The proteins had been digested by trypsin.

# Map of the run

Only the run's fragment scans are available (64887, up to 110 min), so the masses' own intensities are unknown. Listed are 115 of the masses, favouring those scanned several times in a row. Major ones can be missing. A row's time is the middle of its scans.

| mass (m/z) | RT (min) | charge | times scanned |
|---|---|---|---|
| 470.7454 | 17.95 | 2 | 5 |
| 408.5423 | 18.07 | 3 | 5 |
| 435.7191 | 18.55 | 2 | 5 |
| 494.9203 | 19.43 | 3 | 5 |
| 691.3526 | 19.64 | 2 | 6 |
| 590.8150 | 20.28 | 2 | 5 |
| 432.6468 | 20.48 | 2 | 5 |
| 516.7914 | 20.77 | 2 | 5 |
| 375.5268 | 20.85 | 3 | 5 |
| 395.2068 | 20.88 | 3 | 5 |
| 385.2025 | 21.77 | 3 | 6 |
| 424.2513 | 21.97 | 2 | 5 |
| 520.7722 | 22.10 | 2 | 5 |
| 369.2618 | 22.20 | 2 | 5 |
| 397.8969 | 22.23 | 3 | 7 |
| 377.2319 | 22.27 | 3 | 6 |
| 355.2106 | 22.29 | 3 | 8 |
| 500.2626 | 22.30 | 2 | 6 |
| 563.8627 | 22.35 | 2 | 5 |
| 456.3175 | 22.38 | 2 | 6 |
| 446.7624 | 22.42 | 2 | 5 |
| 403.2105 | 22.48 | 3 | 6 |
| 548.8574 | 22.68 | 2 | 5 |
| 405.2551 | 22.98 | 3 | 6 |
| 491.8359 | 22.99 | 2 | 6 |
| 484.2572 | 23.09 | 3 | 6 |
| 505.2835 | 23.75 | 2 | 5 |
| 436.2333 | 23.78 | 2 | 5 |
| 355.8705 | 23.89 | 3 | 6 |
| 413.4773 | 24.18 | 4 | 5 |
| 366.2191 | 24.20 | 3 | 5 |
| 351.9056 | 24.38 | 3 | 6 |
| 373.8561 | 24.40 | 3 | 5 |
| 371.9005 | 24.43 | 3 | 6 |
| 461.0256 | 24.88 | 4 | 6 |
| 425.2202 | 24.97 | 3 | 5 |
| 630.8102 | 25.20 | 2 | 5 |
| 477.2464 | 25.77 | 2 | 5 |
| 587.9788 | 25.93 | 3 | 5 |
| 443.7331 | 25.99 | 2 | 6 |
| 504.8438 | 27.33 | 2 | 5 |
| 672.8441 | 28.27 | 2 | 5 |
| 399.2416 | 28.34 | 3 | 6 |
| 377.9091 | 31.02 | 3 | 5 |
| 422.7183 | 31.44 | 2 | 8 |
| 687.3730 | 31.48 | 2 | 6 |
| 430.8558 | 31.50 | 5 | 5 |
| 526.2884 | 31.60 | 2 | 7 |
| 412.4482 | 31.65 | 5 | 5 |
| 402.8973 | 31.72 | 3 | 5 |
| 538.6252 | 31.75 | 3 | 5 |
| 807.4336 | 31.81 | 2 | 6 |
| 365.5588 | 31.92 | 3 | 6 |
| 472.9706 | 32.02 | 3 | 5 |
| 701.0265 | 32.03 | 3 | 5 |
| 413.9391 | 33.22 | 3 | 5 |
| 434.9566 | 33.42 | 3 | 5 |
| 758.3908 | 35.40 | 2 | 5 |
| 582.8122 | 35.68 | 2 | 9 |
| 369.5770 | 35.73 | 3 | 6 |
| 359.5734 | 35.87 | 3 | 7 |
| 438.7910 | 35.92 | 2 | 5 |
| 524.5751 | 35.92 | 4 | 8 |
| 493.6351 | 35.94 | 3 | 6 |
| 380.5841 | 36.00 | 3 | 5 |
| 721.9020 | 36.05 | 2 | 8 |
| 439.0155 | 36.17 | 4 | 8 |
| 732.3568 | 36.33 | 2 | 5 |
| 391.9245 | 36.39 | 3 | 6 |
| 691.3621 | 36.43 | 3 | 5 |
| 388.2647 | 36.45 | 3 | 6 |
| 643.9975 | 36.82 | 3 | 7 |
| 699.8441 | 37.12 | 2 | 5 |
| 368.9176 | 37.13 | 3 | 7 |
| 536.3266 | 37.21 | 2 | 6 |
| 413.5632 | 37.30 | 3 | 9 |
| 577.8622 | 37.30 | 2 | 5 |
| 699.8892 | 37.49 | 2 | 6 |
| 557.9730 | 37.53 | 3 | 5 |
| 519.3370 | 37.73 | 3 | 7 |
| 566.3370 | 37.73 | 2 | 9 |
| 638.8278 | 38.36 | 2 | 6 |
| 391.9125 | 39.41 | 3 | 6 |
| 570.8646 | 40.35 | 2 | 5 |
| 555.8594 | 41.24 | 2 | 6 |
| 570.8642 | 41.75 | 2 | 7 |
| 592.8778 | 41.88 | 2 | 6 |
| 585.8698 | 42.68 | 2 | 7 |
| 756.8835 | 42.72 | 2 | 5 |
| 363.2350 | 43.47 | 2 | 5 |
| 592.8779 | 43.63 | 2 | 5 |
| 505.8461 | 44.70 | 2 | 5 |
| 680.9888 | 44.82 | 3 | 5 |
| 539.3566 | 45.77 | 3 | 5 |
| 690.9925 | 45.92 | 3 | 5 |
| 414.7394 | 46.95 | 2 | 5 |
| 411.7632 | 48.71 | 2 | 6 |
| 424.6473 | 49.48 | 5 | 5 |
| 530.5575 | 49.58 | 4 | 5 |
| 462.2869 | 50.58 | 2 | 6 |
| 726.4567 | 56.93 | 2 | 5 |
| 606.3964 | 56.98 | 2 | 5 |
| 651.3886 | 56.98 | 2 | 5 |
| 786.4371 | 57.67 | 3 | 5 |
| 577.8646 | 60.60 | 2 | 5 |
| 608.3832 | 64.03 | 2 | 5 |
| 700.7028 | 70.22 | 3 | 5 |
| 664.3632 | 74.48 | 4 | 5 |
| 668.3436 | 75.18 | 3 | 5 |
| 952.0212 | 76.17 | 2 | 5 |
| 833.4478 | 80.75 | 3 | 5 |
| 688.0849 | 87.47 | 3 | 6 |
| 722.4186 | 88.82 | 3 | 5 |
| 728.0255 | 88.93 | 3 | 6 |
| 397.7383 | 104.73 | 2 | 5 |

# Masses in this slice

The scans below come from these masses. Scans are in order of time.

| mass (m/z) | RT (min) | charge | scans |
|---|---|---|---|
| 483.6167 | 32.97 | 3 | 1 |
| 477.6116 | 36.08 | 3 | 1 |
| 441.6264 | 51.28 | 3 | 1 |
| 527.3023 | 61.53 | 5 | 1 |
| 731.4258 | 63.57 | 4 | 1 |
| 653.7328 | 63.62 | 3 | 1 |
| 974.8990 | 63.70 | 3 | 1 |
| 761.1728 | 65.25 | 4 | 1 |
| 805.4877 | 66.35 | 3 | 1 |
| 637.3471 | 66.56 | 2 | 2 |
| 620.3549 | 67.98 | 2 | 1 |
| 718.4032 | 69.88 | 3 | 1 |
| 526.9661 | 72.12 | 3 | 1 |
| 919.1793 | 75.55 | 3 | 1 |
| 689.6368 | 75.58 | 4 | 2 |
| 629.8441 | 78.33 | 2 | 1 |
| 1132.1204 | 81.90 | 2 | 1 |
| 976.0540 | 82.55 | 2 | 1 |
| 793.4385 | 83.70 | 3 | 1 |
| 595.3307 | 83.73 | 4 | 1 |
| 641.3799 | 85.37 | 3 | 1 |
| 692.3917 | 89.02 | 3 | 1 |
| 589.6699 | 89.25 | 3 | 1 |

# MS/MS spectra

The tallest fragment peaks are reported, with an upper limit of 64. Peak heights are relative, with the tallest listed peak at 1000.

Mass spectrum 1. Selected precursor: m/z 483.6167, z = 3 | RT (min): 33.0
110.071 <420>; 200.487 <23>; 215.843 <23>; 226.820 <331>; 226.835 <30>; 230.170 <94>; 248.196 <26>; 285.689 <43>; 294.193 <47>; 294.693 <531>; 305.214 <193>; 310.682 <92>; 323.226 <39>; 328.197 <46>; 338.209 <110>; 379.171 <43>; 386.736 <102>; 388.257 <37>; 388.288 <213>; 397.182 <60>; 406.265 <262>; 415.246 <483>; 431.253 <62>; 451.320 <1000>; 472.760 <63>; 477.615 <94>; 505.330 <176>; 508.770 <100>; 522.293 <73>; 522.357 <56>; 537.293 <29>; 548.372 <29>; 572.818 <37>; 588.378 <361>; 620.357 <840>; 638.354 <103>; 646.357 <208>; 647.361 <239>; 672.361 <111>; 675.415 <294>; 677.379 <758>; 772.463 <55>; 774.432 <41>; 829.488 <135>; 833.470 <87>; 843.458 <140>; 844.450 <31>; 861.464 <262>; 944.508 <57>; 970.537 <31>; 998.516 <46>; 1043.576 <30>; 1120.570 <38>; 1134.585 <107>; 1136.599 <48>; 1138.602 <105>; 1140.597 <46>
ID: [+304.2071]-TVDGPSHK[+304.2071] [0.99]
Peaks accounted for:
y(1): 451.32
y(2): 588.38
y(2)²⁺: 294.69
y(3): 675.42
y(3)²⁺: 338.21
y(4): 772.46
y(4)²⁺: 386.74
y(5): 829.49
y(5)²⁺: 415.25
y(6): 944.51
y(6)²⁺: 472.76
y(7): 1043.58
y(7)²⁺: 522.29
b(1): 406.27
b(2): 505.33
b(3): 620.36
b(4): 677.38
b(5): 774.43
b(6): 861.46
b(7): 998.52
b(6)-H2O: 843.46
a(6): 833.47
parent-H2O³⁺: 477.62
internal-GPSH: 379.17
imm. H: 110.07
tag ion: 305.21

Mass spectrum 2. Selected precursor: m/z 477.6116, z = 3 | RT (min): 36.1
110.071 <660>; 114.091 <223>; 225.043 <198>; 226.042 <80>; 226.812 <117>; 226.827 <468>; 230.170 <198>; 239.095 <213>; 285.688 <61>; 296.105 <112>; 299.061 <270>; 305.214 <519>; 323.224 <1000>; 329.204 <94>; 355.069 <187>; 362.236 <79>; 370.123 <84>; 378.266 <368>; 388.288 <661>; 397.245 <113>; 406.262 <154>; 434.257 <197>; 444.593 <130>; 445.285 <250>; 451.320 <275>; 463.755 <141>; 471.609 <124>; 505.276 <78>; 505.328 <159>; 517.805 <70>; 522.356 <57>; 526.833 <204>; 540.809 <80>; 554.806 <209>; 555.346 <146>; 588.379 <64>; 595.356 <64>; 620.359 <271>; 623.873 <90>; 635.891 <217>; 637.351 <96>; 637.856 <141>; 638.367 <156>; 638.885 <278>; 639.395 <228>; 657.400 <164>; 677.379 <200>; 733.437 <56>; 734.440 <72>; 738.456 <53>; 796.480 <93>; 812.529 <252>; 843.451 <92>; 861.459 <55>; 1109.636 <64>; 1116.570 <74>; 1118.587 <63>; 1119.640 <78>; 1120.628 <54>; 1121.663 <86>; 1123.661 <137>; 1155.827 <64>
Against scan 1, this peptide measures about 18.02 Da lighter. Recurring here: scan 1's b(1), b(2), b(3), b(4), y(1) and y(2). Shifted by that mass, divided by the ion's charge: that scan's b(6) to 843.45, y(3) to 657.40, y(3)²⁺ to 329.20, y(6)²⁺ to 463.76.
ID: [+304.2071]-TVDGPS[-18.0106]HK[+304.2071] [0.85]
Peaks accounted for:
y(1): 451.32
y(2): 588.38
y(3): 657.40
y(3)²⁺: 329.20
y(6)²⁺: 463.76
b(1): 406.26
b(2): 505.33
b(3): 620.36
b(4): 677.38
b(6): 843.45
y(3)-H2O: 639.40
a(1): 378.27
parent-H2O³⁺: 471.61
imm. H: 110.07
tag ion: 305.21

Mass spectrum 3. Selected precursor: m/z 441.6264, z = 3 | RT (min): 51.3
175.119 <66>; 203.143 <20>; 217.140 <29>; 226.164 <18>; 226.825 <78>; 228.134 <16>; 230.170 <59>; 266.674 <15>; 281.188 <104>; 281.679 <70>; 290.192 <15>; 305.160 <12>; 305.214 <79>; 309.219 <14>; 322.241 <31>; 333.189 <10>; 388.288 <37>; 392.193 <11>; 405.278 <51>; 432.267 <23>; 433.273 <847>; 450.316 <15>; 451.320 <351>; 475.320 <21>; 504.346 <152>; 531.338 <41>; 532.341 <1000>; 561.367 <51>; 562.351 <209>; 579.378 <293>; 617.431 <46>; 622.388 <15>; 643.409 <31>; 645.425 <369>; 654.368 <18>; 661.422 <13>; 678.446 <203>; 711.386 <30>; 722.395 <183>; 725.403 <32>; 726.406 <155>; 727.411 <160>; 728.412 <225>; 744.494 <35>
ID: [+304.2071]-VAGLVQK[+304.2071] [0.70]
Peaks accounted for:
y(1): 451.32
y(1)²⁺: 226.16
y(2): 579.38
y(2)²⁺: 290.19
y(3): 678.45
b(2): 475.32
b(3): 532.34
b(4): 645.43
b(5): 744.49
y(2)-H2O: 561.37
y(2)-NH3: 562.35
y(2)-NH3²⁺: 281.68
y(3)-NH3: 661.42
a(3): 504.35
a(4): 617.43
internal-VQ: 228.13
tag ion: 305.21

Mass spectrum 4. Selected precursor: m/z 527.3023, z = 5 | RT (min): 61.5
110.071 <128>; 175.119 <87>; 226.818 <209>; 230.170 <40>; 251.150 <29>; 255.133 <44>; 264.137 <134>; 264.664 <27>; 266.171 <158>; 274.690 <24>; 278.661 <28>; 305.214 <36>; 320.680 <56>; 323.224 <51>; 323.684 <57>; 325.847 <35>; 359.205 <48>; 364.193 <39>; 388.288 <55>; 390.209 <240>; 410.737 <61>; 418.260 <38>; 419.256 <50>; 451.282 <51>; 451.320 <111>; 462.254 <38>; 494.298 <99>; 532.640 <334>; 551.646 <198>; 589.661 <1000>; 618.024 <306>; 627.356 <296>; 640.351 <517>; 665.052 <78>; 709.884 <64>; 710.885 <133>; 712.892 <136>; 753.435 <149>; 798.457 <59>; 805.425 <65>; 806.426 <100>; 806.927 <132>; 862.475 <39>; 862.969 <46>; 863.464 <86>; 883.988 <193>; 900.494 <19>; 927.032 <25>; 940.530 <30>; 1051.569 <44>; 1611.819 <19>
ID: [+304.2071]-RLMDK[+304.2071]VEN[+0.9840]GNIILHTNR [0.90]
Peaks accounted for:
y(1): 175.12
y(3): 390.21
y(4)²⁺: 264.14
y(5): 640.35
y(5)²⁺: 320.68
y(6): 753.44
b(4)²⁺: 410.74
b(5)³⁺: 418.26
b(6)³⁺: 451.28
b(7)³⁺: 494.30
b(8)²⁺: 798.46
b(8)³⁺: 532.64
b(9)³⁺: 551.65
b(10)²⁺: 883.99
b(10)³⁺: 589.66
b(11)²⁺: 940.53
b(11)³⁺: 627.36
b(12)³⁺: 665.05
y(4)-H2O²⁺: 255.13
internal-LH: 251.15
imm. H: 110.07
tag ion: 305.21

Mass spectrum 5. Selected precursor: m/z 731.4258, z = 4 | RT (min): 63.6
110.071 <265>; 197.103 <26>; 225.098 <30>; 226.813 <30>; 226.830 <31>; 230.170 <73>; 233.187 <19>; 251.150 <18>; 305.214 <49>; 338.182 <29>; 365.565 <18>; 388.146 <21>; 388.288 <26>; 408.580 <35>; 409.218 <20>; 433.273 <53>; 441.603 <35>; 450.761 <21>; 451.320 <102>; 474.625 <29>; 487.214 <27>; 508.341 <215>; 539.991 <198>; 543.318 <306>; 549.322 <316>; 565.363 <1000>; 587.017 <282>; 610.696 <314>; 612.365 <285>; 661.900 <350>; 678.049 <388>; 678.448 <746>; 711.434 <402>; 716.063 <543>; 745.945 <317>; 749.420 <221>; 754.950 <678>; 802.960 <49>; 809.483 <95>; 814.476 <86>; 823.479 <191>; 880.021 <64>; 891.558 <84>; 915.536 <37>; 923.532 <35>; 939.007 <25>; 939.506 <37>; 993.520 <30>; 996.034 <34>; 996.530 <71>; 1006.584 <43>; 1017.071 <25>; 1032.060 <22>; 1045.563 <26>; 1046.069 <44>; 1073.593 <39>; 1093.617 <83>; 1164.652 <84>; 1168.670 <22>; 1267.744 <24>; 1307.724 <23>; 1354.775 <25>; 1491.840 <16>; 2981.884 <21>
ID: [+304.2071]-QATK[+304.2071]GEVVSHIASDNVLGGK[+304.2071] [0.99]
Peaks accounted for:
y(1): 451.32
y(2): 508.34
y(3): 565.36
y(4): 678.45
y(6): 891.56
y(7): 1006.58
y(8): 1093.62
y(9): 1164.65
b(1): 433.27
b(6)²⁺: 612.37
b(7)²⁺: 661.90
b(8)²⁺: 711.43
b(9)²⁺: 754.95
b(10)²⁺: 823.48
b(10)³⁺: 549.32
b(11)²⁺: 880.02
b(11)³⁺: 587.02
b(12)²⁺: 915.54
b(12)³⁺: 610.70
b(14)³⁺: 678.05
b(15)²⁺: 1073.59
b(15)³⁺: 716.06
b(9)-H2O²⁺: 745.95
b(10)-H2O²⁺: 814.48
internal-SH-CO: 197.10
internal-SH: 225.10
internal-HI: 251.15
internal-SHI: 338.18
internal-ASDN: 388.15
internal-SHIA: 409.22
imm. H: 110.07
tag ion: 305.21

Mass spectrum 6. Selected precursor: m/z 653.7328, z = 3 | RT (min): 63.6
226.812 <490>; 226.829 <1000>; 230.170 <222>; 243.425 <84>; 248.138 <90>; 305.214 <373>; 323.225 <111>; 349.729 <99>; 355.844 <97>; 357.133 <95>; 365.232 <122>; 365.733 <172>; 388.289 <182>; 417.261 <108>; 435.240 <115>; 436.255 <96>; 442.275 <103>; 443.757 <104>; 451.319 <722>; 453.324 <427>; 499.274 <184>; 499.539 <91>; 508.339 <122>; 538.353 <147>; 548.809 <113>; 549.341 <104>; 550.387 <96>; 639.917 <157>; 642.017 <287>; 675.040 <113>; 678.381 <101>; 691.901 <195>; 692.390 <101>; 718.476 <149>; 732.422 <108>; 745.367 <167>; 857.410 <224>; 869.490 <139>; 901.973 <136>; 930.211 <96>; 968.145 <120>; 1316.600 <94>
ID: [+304.2071]-LADQHQVIVLSK[+304.2071] [0.75]
Peaks accounted for:
y(1): 451.32
y(2): 538.35
b(4): 732.42
b(5)²⁺: 435.24
b(6)²⁺: 499.27
b(7)²⁺: 548.81
tag ion: 305.21

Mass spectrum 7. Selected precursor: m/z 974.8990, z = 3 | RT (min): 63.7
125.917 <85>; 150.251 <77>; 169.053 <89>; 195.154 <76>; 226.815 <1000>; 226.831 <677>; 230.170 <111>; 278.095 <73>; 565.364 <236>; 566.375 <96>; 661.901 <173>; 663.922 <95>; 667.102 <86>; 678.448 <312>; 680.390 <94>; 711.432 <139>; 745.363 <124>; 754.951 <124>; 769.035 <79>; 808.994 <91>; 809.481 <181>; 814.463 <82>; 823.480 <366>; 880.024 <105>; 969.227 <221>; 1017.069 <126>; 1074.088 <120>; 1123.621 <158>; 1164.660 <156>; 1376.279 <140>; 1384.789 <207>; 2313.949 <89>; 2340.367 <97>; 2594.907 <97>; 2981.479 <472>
Same neutral mass as scan 5, at another charge and at about the same time. The peaks in common include that scan's b(7)²⁺, b(8)²⁺, b(9)²⁺, b(10)²⁺, b(11)²⁺, y(3), y(4) and y(9).
ID: [+304.2071]-QATK[+304.2071]GEVVSHIASDNVLGGK[+304.2071] [0.90]
Peaks accounted for:
y(3): 565.36
y(4): 678.45
y(9): 1164.66
b(7)²⁺: 661.90
b(8)²⁺: 711.43
b(9)²⁺: 754.95
b(10)²⁺: 823.48
b(11)²⁺: 880.02
parent-NH3³⁺: 969.23

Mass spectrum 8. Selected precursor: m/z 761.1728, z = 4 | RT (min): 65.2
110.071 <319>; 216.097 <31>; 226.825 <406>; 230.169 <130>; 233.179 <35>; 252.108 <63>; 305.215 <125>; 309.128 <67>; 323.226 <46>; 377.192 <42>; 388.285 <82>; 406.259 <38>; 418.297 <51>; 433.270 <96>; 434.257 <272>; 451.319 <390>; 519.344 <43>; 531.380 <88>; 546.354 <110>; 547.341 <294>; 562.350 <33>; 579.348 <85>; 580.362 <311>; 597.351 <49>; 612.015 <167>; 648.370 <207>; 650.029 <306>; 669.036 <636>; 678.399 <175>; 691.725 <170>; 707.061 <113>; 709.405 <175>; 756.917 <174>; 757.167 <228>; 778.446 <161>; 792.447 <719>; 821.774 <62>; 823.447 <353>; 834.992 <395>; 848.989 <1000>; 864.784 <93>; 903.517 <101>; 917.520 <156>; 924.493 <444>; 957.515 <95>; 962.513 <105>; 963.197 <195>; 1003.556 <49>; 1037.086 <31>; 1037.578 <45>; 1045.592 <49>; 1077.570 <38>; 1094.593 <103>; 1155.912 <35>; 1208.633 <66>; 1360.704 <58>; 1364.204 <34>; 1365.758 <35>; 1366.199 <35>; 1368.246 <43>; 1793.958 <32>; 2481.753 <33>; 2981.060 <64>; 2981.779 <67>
ID: [+304.2071]-QILENVRPTPMIHNGLTNEEK[+304.2071] [0.99]
Peaks accounted for:
y(1): 451.32
y(2): 580.36
y(3): 709.41
y(4): 823.45
y(5): 924.49
y(6): 1037.58
y(7): 1094.59
y(8): 1208.63
b(1): 433.27
b(2): 546.35
b(7)²⁺: 579.35
b(9)²⁺: 678.40
b(11)²⁺: 792.45
b(12)²⁺: 848.99
b(13)²⁺: 917.52
b(13)³⁺: 612.02
b(14)³⁺: 650.03
b(15)³⁺: 669.04
y(2)-H2O: 562.35
y(7)-NH3: 1077.57
parent-NH3⁴⁺: 756.92
internal-TN: 216.10
internal-HN: 252.11
internal-HNG: 309.13
imm. H: 110.07
tag ion: 305.22
parent-NH3⁴⁺ M+1: 757.17

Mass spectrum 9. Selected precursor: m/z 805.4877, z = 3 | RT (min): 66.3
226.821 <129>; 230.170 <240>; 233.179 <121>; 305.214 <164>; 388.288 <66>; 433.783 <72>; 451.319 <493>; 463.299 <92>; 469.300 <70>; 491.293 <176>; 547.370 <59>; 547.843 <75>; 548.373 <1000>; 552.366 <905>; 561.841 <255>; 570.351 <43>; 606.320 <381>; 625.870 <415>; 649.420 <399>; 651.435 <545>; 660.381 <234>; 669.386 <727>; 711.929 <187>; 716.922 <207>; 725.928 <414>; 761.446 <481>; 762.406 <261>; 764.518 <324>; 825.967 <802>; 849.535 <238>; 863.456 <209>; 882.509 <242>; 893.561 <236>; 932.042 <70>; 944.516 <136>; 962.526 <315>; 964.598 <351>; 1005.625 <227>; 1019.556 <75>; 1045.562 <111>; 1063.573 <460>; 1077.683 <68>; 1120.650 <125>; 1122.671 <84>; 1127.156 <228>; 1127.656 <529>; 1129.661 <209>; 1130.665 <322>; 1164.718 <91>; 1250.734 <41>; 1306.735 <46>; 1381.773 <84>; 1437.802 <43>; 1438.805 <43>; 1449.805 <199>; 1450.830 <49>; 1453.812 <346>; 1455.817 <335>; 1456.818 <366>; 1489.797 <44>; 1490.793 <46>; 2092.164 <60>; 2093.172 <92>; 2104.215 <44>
ID: [+304.2071]-K[+304.2071]EAGQQSIAELVTK[+304.2071] [0.99]
Peaks accounted for:
y(1): 451.32
y(2): 552.37
y(3): 651.44
y(4): 764.52
y(5): 893.56
y(6): 964.60
y(7): 1077.68
y(8): 1164.72
b(2)²⁺: 433.78
b(3)²⁺: 469.30
b(5): 1122.67
b(5)²⁺: 561.84
b(6): 1250.73
b(6)²⁺: 625.87
b(7)²⁺: 669.39
b(8)²⁺: 725.93
b(9)²⁺: 761.45
b(10)²⁺: 825.97
b(11)²⁺: 882.51
b(12)²⁺: 932.04
b(2)-NH3: 849.54
b(7)-H2O²⁺: 660.38
b(8)-H2O²⁺: 716.92
tag ion: 305.21

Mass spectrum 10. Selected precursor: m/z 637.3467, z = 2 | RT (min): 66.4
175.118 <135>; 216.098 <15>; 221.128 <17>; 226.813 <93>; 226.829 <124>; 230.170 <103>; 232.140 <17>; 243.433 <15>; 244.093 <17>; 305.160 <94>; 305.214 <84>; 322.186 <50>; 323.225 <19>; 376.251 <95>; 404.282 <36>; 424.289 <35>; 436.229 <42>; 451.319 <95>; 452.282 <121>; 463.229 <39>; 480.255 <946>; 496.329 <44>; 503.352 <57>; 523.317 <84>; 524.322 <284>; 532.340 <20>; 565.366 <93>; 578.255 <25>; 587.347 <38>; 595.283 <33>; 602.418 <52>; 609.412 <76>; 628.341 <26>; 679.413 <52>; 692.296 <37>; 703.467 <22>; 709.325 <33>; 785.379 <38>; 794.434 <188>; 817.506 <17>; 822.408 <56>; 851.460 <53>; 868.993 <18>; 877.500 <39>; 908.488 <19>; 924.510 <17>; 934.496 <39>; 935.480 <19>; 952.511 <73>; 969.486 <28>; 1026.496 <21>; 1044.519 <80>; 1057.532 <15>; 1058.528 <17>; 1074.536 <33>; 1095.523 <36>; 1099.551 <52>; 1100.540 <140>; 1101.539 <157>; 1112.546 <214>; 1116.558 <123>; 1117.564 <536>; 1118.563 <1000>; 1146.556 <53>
ID: [+304.2071]-FLNDGTFR [0.99]
Peaks accounted for:
y(1): 175.12
y(2): 322.19
y(4): 480.26
y(5): 595.28
y(6): 709.33
y(7): 822.41
b(1): 452.28
b(2): 565.37
b(3): 679.41
b(4): 794.43
b(5): 851.46
b(6): 952.51
y(2)-NH3: 305.16
y(4)-NH3: 463.23
y(5)-NH3: 578.26
y(6)-NH3: 692.30
b(6)-H2O: 934.50
b(6)-NH3: 935.48
a(1): 424.29
a(6): 924.51
parent-H2O²⁺: 628.34
tag ion: 305.21

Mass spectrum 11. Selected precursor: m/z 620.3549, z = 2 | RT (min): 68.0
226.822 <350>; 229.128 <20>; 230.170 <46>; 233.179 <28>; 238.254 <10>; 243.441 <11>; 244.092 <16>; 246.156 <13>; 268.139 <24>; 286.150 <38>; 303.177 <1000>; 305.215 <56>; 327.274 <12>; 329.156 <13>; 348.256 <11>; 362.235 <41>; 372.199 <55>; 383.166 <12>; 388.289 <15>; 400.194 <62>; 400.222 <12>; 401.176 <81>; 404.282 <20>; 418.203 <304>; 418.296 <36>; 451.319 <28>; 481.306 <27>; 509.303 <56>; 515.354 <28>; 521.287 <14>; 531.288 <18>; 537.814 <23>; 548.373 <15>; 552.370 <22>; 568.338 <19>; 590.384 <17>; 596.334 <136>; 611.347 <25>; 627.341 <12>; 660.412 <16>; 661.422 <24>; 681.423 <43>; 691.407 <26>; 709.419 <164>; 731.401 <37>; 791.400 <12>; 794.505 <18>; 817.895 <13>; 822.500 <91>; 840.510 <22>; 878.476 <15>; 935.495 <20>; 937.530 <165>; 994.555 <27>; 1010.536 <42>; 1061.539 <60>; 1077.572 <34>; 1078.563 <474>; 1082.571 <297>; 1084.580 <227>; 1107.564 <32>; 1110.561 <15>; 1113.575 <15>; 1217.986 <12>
ID: [+304.2071]-GFSLLN[+0.9840]GAR [0.99]
Peaks accounted for:
y(2): 246.16
y(3): 303.18
y(4): 418.20
y(5): 531.29
y(7): 731.40
y(8): 878.48
b(1): 362.24
b(2): 509.30
b(3): 596.33
b(4): 709.42
b(5): 822.50
b(6): 937.53
b(7): 994.56
y(2)-NH3: 229.13
y(3)-NH3: 286.15
y(4)-H2O: 400.19
y(4)-NH3: 401.18
y(6)-NH3: 627.34
b(4)-H2O: 691.41
a(2): 481.31
a(3): 568.34
a(4): 681.42
a(5): 794.51
parent-H2O²⁺: 611.35
internal-N[+0.9840]GA: 244.09
tag ion: 305.22

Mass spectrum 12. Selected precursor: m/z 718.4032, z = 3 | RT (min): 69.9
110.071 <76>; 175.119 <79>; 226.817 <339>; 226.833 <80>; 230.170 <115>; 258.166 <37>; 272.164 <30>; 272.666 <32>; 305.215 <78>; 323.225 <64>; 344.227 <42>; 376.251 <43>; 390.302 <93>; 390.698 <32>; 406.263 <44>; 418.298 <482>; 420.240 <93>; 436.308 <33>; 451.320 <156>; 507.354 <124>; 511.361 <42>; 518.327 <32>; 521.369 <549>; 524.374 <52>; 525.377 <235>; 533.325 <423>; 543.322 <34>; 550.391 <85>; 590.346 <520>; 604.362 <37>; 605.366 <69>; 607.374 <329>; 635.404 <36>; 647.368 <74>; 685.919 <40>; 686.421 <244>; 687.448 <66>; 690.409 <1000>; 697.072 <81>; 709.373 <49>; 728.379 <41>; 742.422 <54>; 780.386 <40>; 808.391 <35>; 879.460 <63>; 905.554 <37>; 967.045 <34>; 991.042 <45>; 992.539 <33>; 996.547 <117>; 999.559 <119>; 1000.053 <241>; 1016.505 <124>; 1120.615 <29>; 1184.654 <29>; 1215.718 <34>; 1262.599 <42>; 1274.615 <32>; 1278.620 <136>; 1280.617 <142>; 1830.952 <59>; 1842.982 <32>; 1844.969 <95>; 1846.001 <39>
ID: [+304.2071]-AM[+15.9949]QEVLQQFAHVK[+304.2071] [0.90]
Peaks accounted for:
y(1): 451.32
y(2): 550.39
y(3): 687.45
y(3)²⁺: 344.23
y(5): 905.55
b(1): 376.25
b(4): 780.39
b(5): 879.46
b(6): 992.54
b(7): 1120.62
b(8)-CH4SO: 1184.65
parent-CH4SO³⁺: 697.07
imm. H: 110.07
tag ion: 305.22

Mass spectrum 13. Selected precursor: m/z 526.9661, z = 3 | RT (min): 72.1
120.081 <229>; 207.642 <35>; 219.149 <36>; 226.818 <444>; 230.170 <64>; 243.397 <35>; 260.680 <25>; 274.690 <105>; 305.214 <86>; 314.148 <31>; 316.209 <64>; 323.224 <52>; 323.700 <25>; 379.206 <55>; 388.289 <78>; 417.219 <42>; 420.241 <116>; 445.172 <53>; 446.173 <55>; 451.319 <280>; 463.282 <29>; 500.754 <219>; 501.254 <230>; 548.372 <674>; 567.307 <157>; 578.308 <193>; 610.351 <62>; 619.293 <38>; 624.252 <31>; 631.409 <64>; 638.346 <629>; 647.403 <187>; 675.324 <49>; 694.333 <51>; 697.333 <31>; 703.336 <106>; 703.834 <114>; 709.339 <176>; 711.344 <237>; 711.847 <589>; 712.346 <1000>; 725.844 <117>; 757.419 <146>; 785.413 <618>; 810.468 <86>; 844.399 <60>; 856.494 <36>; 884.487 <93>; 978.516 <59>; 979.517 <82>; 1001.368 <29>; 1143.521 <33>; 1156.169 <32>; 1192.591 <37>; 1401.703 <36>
ID: [+304.2071]-DFAFVM[+15.9949]PK[+304.2071] [0.99]
Peaks accounted for:
y(1): 451.32
y(2): 548.37
y(2)²⁺: 274.69
b(1): 420.24
b(2): 567.31
b(3): 638.35
b(4): 785.41
b(5): 884.49
y(3)-CH4SO: 631.41
a(3): 610.35
a(4): 757.42
imm. F: 120.08
tag ion: 305.21

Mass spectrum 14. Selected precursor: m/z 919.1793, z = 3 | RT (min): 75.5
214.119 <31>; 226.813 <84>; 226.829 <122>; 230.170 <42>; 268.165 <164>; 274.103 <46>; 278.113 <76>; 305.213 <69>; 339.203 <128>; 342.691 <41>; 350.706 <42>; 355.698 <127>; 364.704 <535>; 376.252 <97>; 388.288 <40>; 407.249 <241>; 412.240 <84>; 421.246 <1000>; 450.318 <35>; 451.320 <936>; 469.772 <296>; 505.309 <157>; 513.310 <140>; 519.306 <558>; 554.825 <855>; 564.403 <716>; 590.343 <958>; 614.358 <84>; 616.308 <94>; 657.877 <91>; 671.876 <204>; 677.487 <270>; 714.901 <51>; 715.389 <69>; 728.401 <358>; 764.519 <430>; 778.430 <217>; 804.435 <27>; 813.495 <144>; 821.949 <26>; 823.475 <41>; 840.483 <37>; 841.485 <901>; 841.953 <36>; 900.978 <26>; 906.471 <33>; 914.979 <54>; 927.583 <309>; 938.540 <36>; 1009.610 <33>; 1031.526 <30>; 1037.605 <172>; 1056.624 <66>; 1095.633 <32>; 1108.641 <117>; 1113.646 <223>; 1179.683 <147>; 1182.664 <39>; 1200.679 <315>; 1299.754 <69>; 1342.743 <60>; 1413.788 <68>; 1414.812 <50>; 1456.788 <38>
ID: [+304.2071]-AHTNLPVAAYNVSGEYSLIK[+304.2071] [0.99]
Peaks accounted for:
y(1): 451.32
y(2): 564.40
y(3): 677.49
y(4): 764.52
y(5): 927.58
y(6): 1056.62
y(7): 1113.65
y(8): 1200.68
y(9): 1299.75
y(10): 1413.79
b(1): 376.25
b(2): 513.31
b(3): 614.36
b(4): 728.40
b(4)²⁺: 364.70
b(5): 841.49
b(5)²⁺: 421.25
b(6): 938.54
b(6)²⁺: 469.77
b(7): 1037.61
b(7)²⁺: 519.31
b(8): 1108.64
b(8)²⁺: 554.83
b(9): 1179.68
b(9)²⁺: 590.34
b(10): 1342.74
b(10)²⁺: 671.88
b(11): 1456.79
b(12)²⁺: 778.43
b(13)²⁺: 821.95
b(15)²⁺: 914.98
y(7)-H2O: 1095.63
y(8)-H2O: 1182.66
b(4)-H2O²⁺: 355.70
b(5)-H2O: 823.48
b(5)-H2O²⁺: 412.24
b(15)-NH3²⁺: 906.47
a(7): 1009.61
internal-NV: 214.12
internal-PVA: 268.17
internal-SGE: 274.10
internal-YN: 278.11
internal-PVAA: 339.20
internal-PVAAYN: 616.31
tag ion: 305.21

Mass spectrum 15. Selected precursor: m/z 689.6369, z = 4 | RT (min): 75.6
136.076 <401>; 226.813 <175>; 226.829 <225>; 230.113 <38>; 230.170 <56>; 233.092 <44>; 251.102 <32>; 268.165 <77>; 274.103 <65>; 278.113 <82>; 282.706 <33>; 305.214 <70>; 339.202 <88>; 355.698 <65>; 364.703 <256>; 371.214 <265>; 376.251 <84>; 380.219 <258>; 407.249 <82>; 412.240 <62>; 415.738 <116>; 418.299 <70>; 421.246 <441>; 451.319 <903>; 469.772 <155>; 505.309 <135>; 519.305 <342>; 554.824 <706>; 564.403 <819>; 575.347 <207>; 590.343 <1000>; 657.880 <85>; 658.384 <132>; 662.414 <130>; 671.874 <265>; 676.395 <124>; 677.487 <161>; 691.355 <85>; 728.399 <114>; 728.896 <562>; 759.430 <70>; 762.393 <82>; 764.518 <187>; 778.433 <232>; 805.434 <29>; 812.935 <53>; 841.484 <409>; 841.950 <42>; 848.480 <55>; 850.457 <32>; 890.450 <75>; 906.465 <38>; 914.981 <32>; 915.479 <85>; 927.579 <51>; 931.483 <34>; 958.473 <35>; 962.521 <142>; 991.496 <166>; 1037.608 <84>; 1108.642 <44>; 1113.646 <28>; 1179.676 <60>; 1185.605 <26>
The same neutral mass as scan 14, in a different charge state and at about the same time. Recurring here: scan 14's b(12)²⁺, b(15)²⁺, y(1), y(2), y(3), y(4), y(5) and y(7).
ID: [+304.2071]-AHTNLPVAAYNVSGEYSLIK[+304.2071] [0.99]
Peaks accounted for:
y(1): 451.32
y(2): 564.40
y(2)²⁺: 282.71
y(3): 677.49
y(4): 764.52
y(5): 927.58
y(7): 1113.65
b(1): 376.25
b(4): 728.40
b(4)²⁺: 364.70
b(5): 841.48
b(5)²⁺: 421.25
b(6)²⁺: 469.77
b(7): 1037.61
b(7)²⁺: 519.31
b(8): 1108.64
b(8)²⁺: 554.82
b(9): 1179.68
b(9)²⁺: 590.34
b(10)²⁺: 671.87
b(11)²⁺: 728.90
b(12)²⁺: 778.43
b(14)²⁺: 850.46
b(15)²⁺: 914.98
b(4)-H2O²⁺: 355.70
b(5)-H2O²⁺: 412.24
b(13)-H2O²⁺: 812.94
b(14)-NH3²⁺: 841.95
b(15)-NH3²⁺: 906.47
internal-YS-H2O: 233.09
internal-YS: 251.10
internal-PVA: 268.17
internal-SGE: 274.10
internal-YN: 278.11
internal-PVAA: 339.20
imm. Y: 136.08
tag ion: 305.21

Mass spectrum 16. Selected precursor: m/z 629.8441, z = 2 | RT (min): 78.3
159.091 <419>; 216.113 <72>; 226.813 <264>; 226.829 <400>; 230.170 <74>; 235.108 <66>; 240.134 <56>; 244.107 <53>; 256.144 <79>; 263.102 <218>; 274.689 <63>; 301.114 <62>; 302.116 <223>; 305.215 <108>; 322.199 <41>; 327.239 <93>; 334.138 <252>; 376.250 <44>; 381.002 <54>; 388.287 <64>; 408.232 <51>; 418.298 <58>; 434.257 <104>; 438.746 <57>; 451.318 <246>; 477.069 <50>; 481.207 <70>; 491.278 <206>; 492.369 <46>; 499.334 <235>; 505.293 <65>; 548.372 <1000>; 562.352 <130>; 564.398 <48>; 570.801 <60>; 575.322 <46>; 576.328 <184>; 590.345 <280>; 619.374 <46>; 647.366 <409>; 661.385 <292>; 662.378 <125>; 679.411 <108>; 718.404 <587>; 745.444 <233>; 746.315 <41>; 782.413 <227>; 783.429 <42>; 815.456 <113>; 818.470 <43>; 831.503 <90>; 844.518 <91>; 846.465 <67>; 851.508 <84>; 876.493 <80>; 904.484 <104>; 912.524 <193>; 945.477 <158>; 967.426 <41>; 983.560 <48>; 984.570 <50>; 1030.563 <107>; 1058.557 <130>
ID: DFAFVMPK[+304.2071] [0.99]
Peaks accounted for:
y(1): 451.32
y(2): 548.37
y(3): 679.41
b(2): 263.10
b(3): 334.14
b(4): 481.21
y(3)-NH3: 662.38
a(2): 235.11
tag ion: 305.22

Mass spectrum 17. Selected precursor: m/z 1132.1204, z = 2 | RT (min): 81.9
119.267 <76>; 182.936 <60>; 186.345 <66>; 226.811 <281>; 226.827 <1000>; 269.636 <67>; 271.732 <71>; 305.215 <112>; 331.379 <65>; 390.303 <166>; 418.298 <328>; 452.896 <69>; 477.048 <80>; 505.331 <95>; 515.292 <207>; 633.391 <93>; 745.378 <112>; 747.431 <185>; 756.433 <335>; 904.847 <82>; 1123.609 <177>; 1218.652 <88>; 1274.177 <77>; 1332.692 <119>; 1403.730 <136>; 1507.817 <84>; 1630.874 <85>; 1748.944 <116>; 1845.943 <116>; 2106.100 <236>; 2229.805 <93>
ID: [+304.2071]-ISQNLANFTVDQLPVGSR [0.99]
Peaks accounted for:
y(5): 515.29
y(7): 756.43
y(11): 1218.65
y(12): 1332.69
y(13): 1403.73
y(15): 1630.87
y(17): 1845.94
b(1): 418.30
b(2): 505.33
b(3): 633.39
b(4): 747.43
b(11): 1507.82
b(13): 1748.94
a(1): 390.30
parent-NH3²⁺: 1123.61
tag ion: 305.22

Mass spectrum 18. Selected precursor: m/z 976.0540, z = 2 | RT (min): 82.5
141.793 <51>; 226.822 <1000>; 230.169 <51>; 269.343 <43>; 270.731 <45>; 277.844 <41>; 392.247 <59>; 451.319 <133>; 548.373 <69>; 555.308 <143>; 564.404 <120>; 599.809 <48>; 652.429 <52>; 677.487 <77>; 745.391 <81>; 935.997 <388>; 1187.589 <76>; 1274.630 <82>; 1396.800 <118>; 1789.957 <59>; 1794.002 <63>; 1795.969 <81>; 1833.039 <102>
ID: [+304.2071]-SYPATSFESILK[+304.2071] [0.99]
Peaks accounted for:
y(1): 451.32
y(2): 564.40
y(3): 677.49
y(10): 1396.80
b(1): 392.25
b(2): 555.31
b(8): 1187.59
b(9): 1274.63

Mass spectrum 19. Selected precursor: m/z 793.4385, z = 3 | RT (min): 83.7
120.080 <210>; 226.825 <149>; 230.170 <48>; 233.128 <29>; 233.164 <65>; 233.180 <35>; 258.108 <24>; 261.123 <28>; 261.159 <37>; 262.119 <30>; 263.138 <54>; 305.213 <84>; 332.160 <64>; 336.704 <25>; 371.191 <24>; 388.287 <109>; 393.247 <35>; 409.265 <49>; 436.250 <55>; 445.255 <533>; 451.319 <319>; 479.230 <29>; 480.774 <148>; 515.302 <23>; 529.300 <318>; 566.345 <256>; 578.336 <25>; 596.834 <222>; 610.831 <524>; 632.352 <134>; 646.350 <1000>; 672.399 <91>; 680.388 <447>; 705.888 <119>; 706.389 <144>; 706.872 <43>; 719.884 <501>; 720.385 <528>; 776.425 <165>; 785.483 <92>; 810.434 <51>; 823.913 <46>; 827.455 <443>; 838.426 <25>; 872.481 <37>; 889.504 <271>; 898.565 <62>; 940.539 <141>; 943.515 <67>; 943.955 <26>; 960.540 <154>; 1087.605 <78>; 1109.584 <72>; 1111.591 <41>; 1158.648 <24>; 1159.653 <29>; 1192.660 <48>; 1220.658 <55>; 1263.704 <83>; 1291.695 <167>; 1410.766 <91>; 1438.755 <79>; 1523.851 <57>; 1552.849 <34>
ID: [+304.2071]-RIAEDAPYAFLFNDK[+304.2071] [0.99]
Peaks accounted for:
y(1): 451.32
y(2): 566.35
y(3): 680.39
y(4): 827.46
y(5): 940.54
y(6): 1087.61
y(7): 1158.65
b(5): 889.50
b(5)²⁺: 445.26
b(6): 960.54
b(6)²⁺: 480.77
b(7)²⁺: 529.30
b(8): 1220.66
b(8)²⁺: 610.83
b(9): 1291.70
b(9)²⁺: 646.35
b(10): 1438.76
b(10)²⁺: 719.88
b(11)²⁺: 776.43
y(4)-NH3: 810.43
b(5)-NH3: 872.48
b(5)-H2O²⁺: 436.25
b(6)-NH3: 943.52
a(8): 1192.66
a(9): 1263.70
a(10): 1410.77
internal-PY-CO: 233.13
internal-FL-CO: 233.16
internal-PY: 261.12
internal-FL: 261.16
internal-FN: 262.12
internal-APY: 332.16
internal-PYAF: 479.23
imm. F: 120.08
tag ion: 305.21
b(10)²⁺ M+1: 720.39
y(7) M+1: 1159.65

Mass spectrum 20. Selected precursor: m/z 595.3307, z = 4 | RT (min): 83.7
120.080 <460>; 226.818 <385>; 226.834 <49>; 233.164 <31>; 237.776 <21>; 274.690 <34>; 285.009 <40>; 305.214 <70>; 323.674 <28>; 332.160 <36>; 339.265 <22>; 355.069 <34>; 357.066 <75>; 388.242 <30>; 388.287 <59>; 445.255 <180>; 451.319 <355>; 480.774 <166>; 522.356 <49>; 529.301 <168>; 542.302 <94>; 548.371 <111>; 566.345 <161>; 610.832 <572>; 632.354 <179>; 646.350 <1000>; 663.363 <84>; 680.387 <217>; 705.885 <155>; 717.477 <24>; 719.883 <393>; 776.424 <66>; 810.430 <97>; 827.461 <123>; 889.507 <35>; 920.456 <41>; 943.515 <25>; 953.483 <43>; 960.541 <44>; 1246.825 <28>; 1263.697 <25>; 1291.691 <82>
The same neutral mass as scan 19, in a different charge state and at about the same time. Recurring here: scan 19's b(9), b(9)²⁺, b(10)²⁺, b(11)²⁺, y(1), y(2), y(3) and y(4).
ID: [+304.2071]-RIAEDAPYAFLFNDK[+304.2071] [0.99]
Peaks accounted for:
y(1): 451.32
y(2): 566.35
y(3): 680.39
y(4): 827.46
b(5): 889.51
b(5)²⁺: 445.26
b(6): 960.54
b(6)²⁺: 480.77
b(7)²⁺: 529.30
b(8)²⁺: 610.83
b(9): 1291.69
b(9)²⁺: 646.35
b(10)²⁺: 719.88
b(11)²⁺: 776.42
y(3)-NH3: 663.36
y(4)-NH3: 810.43
b(6)-NH3: 943.52
a(9): 1263.70
internal-APY: 332.16
imm. F: 120.08
tag ion: 305.21

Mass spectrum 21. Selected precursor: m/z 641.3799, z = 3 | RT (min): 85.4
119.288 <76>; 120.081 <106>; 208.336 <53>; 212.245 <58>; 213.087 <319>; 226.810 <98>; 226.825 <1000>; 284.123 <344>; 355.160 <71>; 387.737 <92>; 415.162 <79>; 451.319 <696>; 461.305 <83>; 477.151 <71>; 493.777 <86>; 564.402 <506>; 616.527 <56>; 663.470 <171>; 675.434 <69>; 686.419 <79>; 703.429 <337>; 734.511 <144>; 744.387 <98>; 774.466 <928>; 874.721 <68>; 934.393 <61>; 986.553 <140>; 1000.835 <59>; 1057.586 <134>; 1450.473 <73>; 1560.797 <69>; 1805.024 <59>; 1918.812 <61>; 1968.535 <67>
ID: [+304.2071]-IN[+0.9840]GIAPDAMAVLK[+304.2071] [0.95]
Peaks accounted for:
y(1): 451.32
y(2): 564.40
y(3): 663.47
y(4): 734.51
b(4): 703.43
b(5): 774.47
b(7): 986.55
b(8): 1057.59
a(4): 675.43
internal-PD: 213.09
internal-APD: 284.12
internal-APDA: 355.16
internal-PDAM: 415.16

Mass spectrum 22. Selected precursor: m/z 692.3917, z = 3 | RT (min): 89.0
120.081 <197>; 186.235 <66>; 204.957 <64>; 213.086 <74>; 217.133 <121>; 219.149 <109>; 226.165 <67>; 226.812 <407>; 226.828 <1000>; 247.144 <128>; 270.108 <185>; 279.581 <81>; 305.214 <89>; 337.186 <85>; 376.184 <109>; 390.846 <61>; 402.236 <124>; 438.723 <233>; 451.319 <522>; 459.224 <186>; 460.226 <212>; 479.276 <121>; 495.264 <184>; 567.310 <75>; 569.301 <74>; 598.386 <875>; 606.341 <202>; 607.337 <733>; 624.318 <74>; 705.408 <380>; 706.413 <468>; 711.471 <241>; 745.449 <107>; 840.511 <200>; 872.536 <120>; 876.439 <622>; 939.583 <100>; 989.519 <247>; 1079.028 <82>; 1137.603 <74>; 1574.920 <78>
ID: [+304.2071]-SSQPDGIFVEIFK[+304.2071] [0.99]
Peaks accounted for:
y(1): 451.32
y(1)²⁺: 226.17
y(2): 598.39
y(3): 711.47
y(4): 840.51
y(5): 939.58
b(2): 479.28
b(3): 607.34
b(6): 876.44
b(7): 989.52
internal-PD: 213.09
internal-FV-CO: 219.15
internal-FV: 247.14
internal-PDG: 270.11
internal-FVE: 376.18
imm. F: 120.08
tag ion: 305.21

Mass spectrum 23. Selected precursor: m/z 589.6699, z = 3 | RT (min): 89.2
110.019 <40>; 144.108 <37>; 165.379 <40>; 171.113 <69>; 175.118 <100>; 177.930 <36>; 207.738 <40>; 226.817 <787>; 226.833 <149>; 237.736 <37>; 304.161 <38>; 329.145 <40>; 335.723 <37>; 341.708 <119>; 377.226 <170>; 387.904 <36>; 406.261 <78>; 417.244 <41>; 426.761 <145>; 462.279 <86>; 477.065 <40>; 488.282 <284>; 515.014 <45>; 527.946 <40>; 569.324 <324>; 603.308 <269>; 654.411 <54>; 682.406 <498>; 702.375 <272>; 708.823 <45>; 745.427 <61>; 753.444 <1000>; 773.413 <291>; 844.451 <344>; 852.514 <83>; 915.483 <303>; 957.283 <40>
ID: [+304.2071]-TYLAVAAAVDALER [0.99]
Peaks accounted for:
y(1): 175.12
y(2): 304.16
y(3): 417.24
y(4): 488.28
y(5): 603.31
y(6): 702.38
y(7): 773.41
y(8): 844.45
y(9): 915.48
b(1): 406.26
b(2): 569.32
b(3): 682.41
b(4): 753.44
b(5): 852.51
a(3): 654.41
internal-AV: 171.11

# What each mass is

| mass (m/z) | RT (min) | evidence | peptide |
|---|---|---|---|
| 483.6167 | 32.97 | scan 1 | [+304.2071]-TVDGPSHK[+304.2071] |
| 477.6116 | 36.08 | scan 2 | [+304.2071]-TVDGPS[-18.0106]HK[+304.2071] |
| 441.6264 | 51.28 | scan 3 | [+304.2071]-VAGLVQK[+304.2071] (uncertain) |
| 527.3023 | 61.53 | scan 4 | [+304.2071]-RLMDK[+304.2071]VEN[+0.9840]GNIILHTNR |
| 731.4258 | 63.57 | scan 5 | [+304.2071]-QATK[+304.2071]GEVVSHIASDNVLGGK[+304.2071] |
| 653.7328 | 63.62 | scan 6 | [+304.2071]-LADQHQVIVLSK[+304.2071] (uncertain) |
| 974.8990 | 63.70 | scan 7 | [+304.2071]-QATK[+304.2071]GEVVSHIASDNVLGGK[+304.2071] |
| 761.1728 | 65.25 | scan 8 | [+304.2071]-QILENVRPTPMIHNGLTNEEK[+304.2071] |
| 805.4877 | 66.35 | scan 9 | [+304.2071]-K[+304.2071]EAGQQSIAELVTK[+304.2071] |
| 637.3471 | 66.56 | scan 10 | [+304.2071]-FLNDGTFR |
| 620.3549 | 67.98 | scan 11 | [+304.2071]-GFSLLN[+0.9840]GAR |
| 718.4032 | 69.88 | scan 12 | [+304.2071]-AM[+15.9949]QEVLQQFAHVK[+304.2071] |
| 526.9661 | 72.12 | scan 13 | [+304.2071]-DFAFVM[+15.9949]PK[+304.2071] |
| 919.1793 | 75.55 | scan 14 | [+304.2071]-AHTNLPVAAYNVSGEYSLIK[+304.2071] |
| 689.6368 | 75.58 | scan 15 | [+304.2071]-AHTNLPVAAYNVSGEYSLIK[+304.2071] |
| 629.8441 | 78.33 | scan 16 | DFAFVMPK[+304.2071] |
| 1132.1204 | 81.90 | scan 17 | [+304.2071]-ISQNLANFTVDQLPVGSR |
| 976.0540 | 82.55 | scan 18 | [+304.2071]-SYPATSFESILK[+304.2071] |
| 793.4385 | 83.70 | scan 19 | [+304.2071]-RIAEDAPYAFLFNDK[+304.2071] |
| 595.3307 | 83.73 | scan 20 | [+304.2071]-RIAEDAPYAFLFNDK[+304.2071] |
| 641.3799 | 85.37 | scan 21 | [+304.2071]-IN[+0.9840]GIAPDAMAVLK[+304.2071] |
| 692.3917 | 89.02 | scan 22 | [+304.2071]-SSQPDGIFVEIFK[+304.2071] |
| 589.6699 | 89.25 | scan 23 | [+304.2071]-TYLAVAAAVDALER |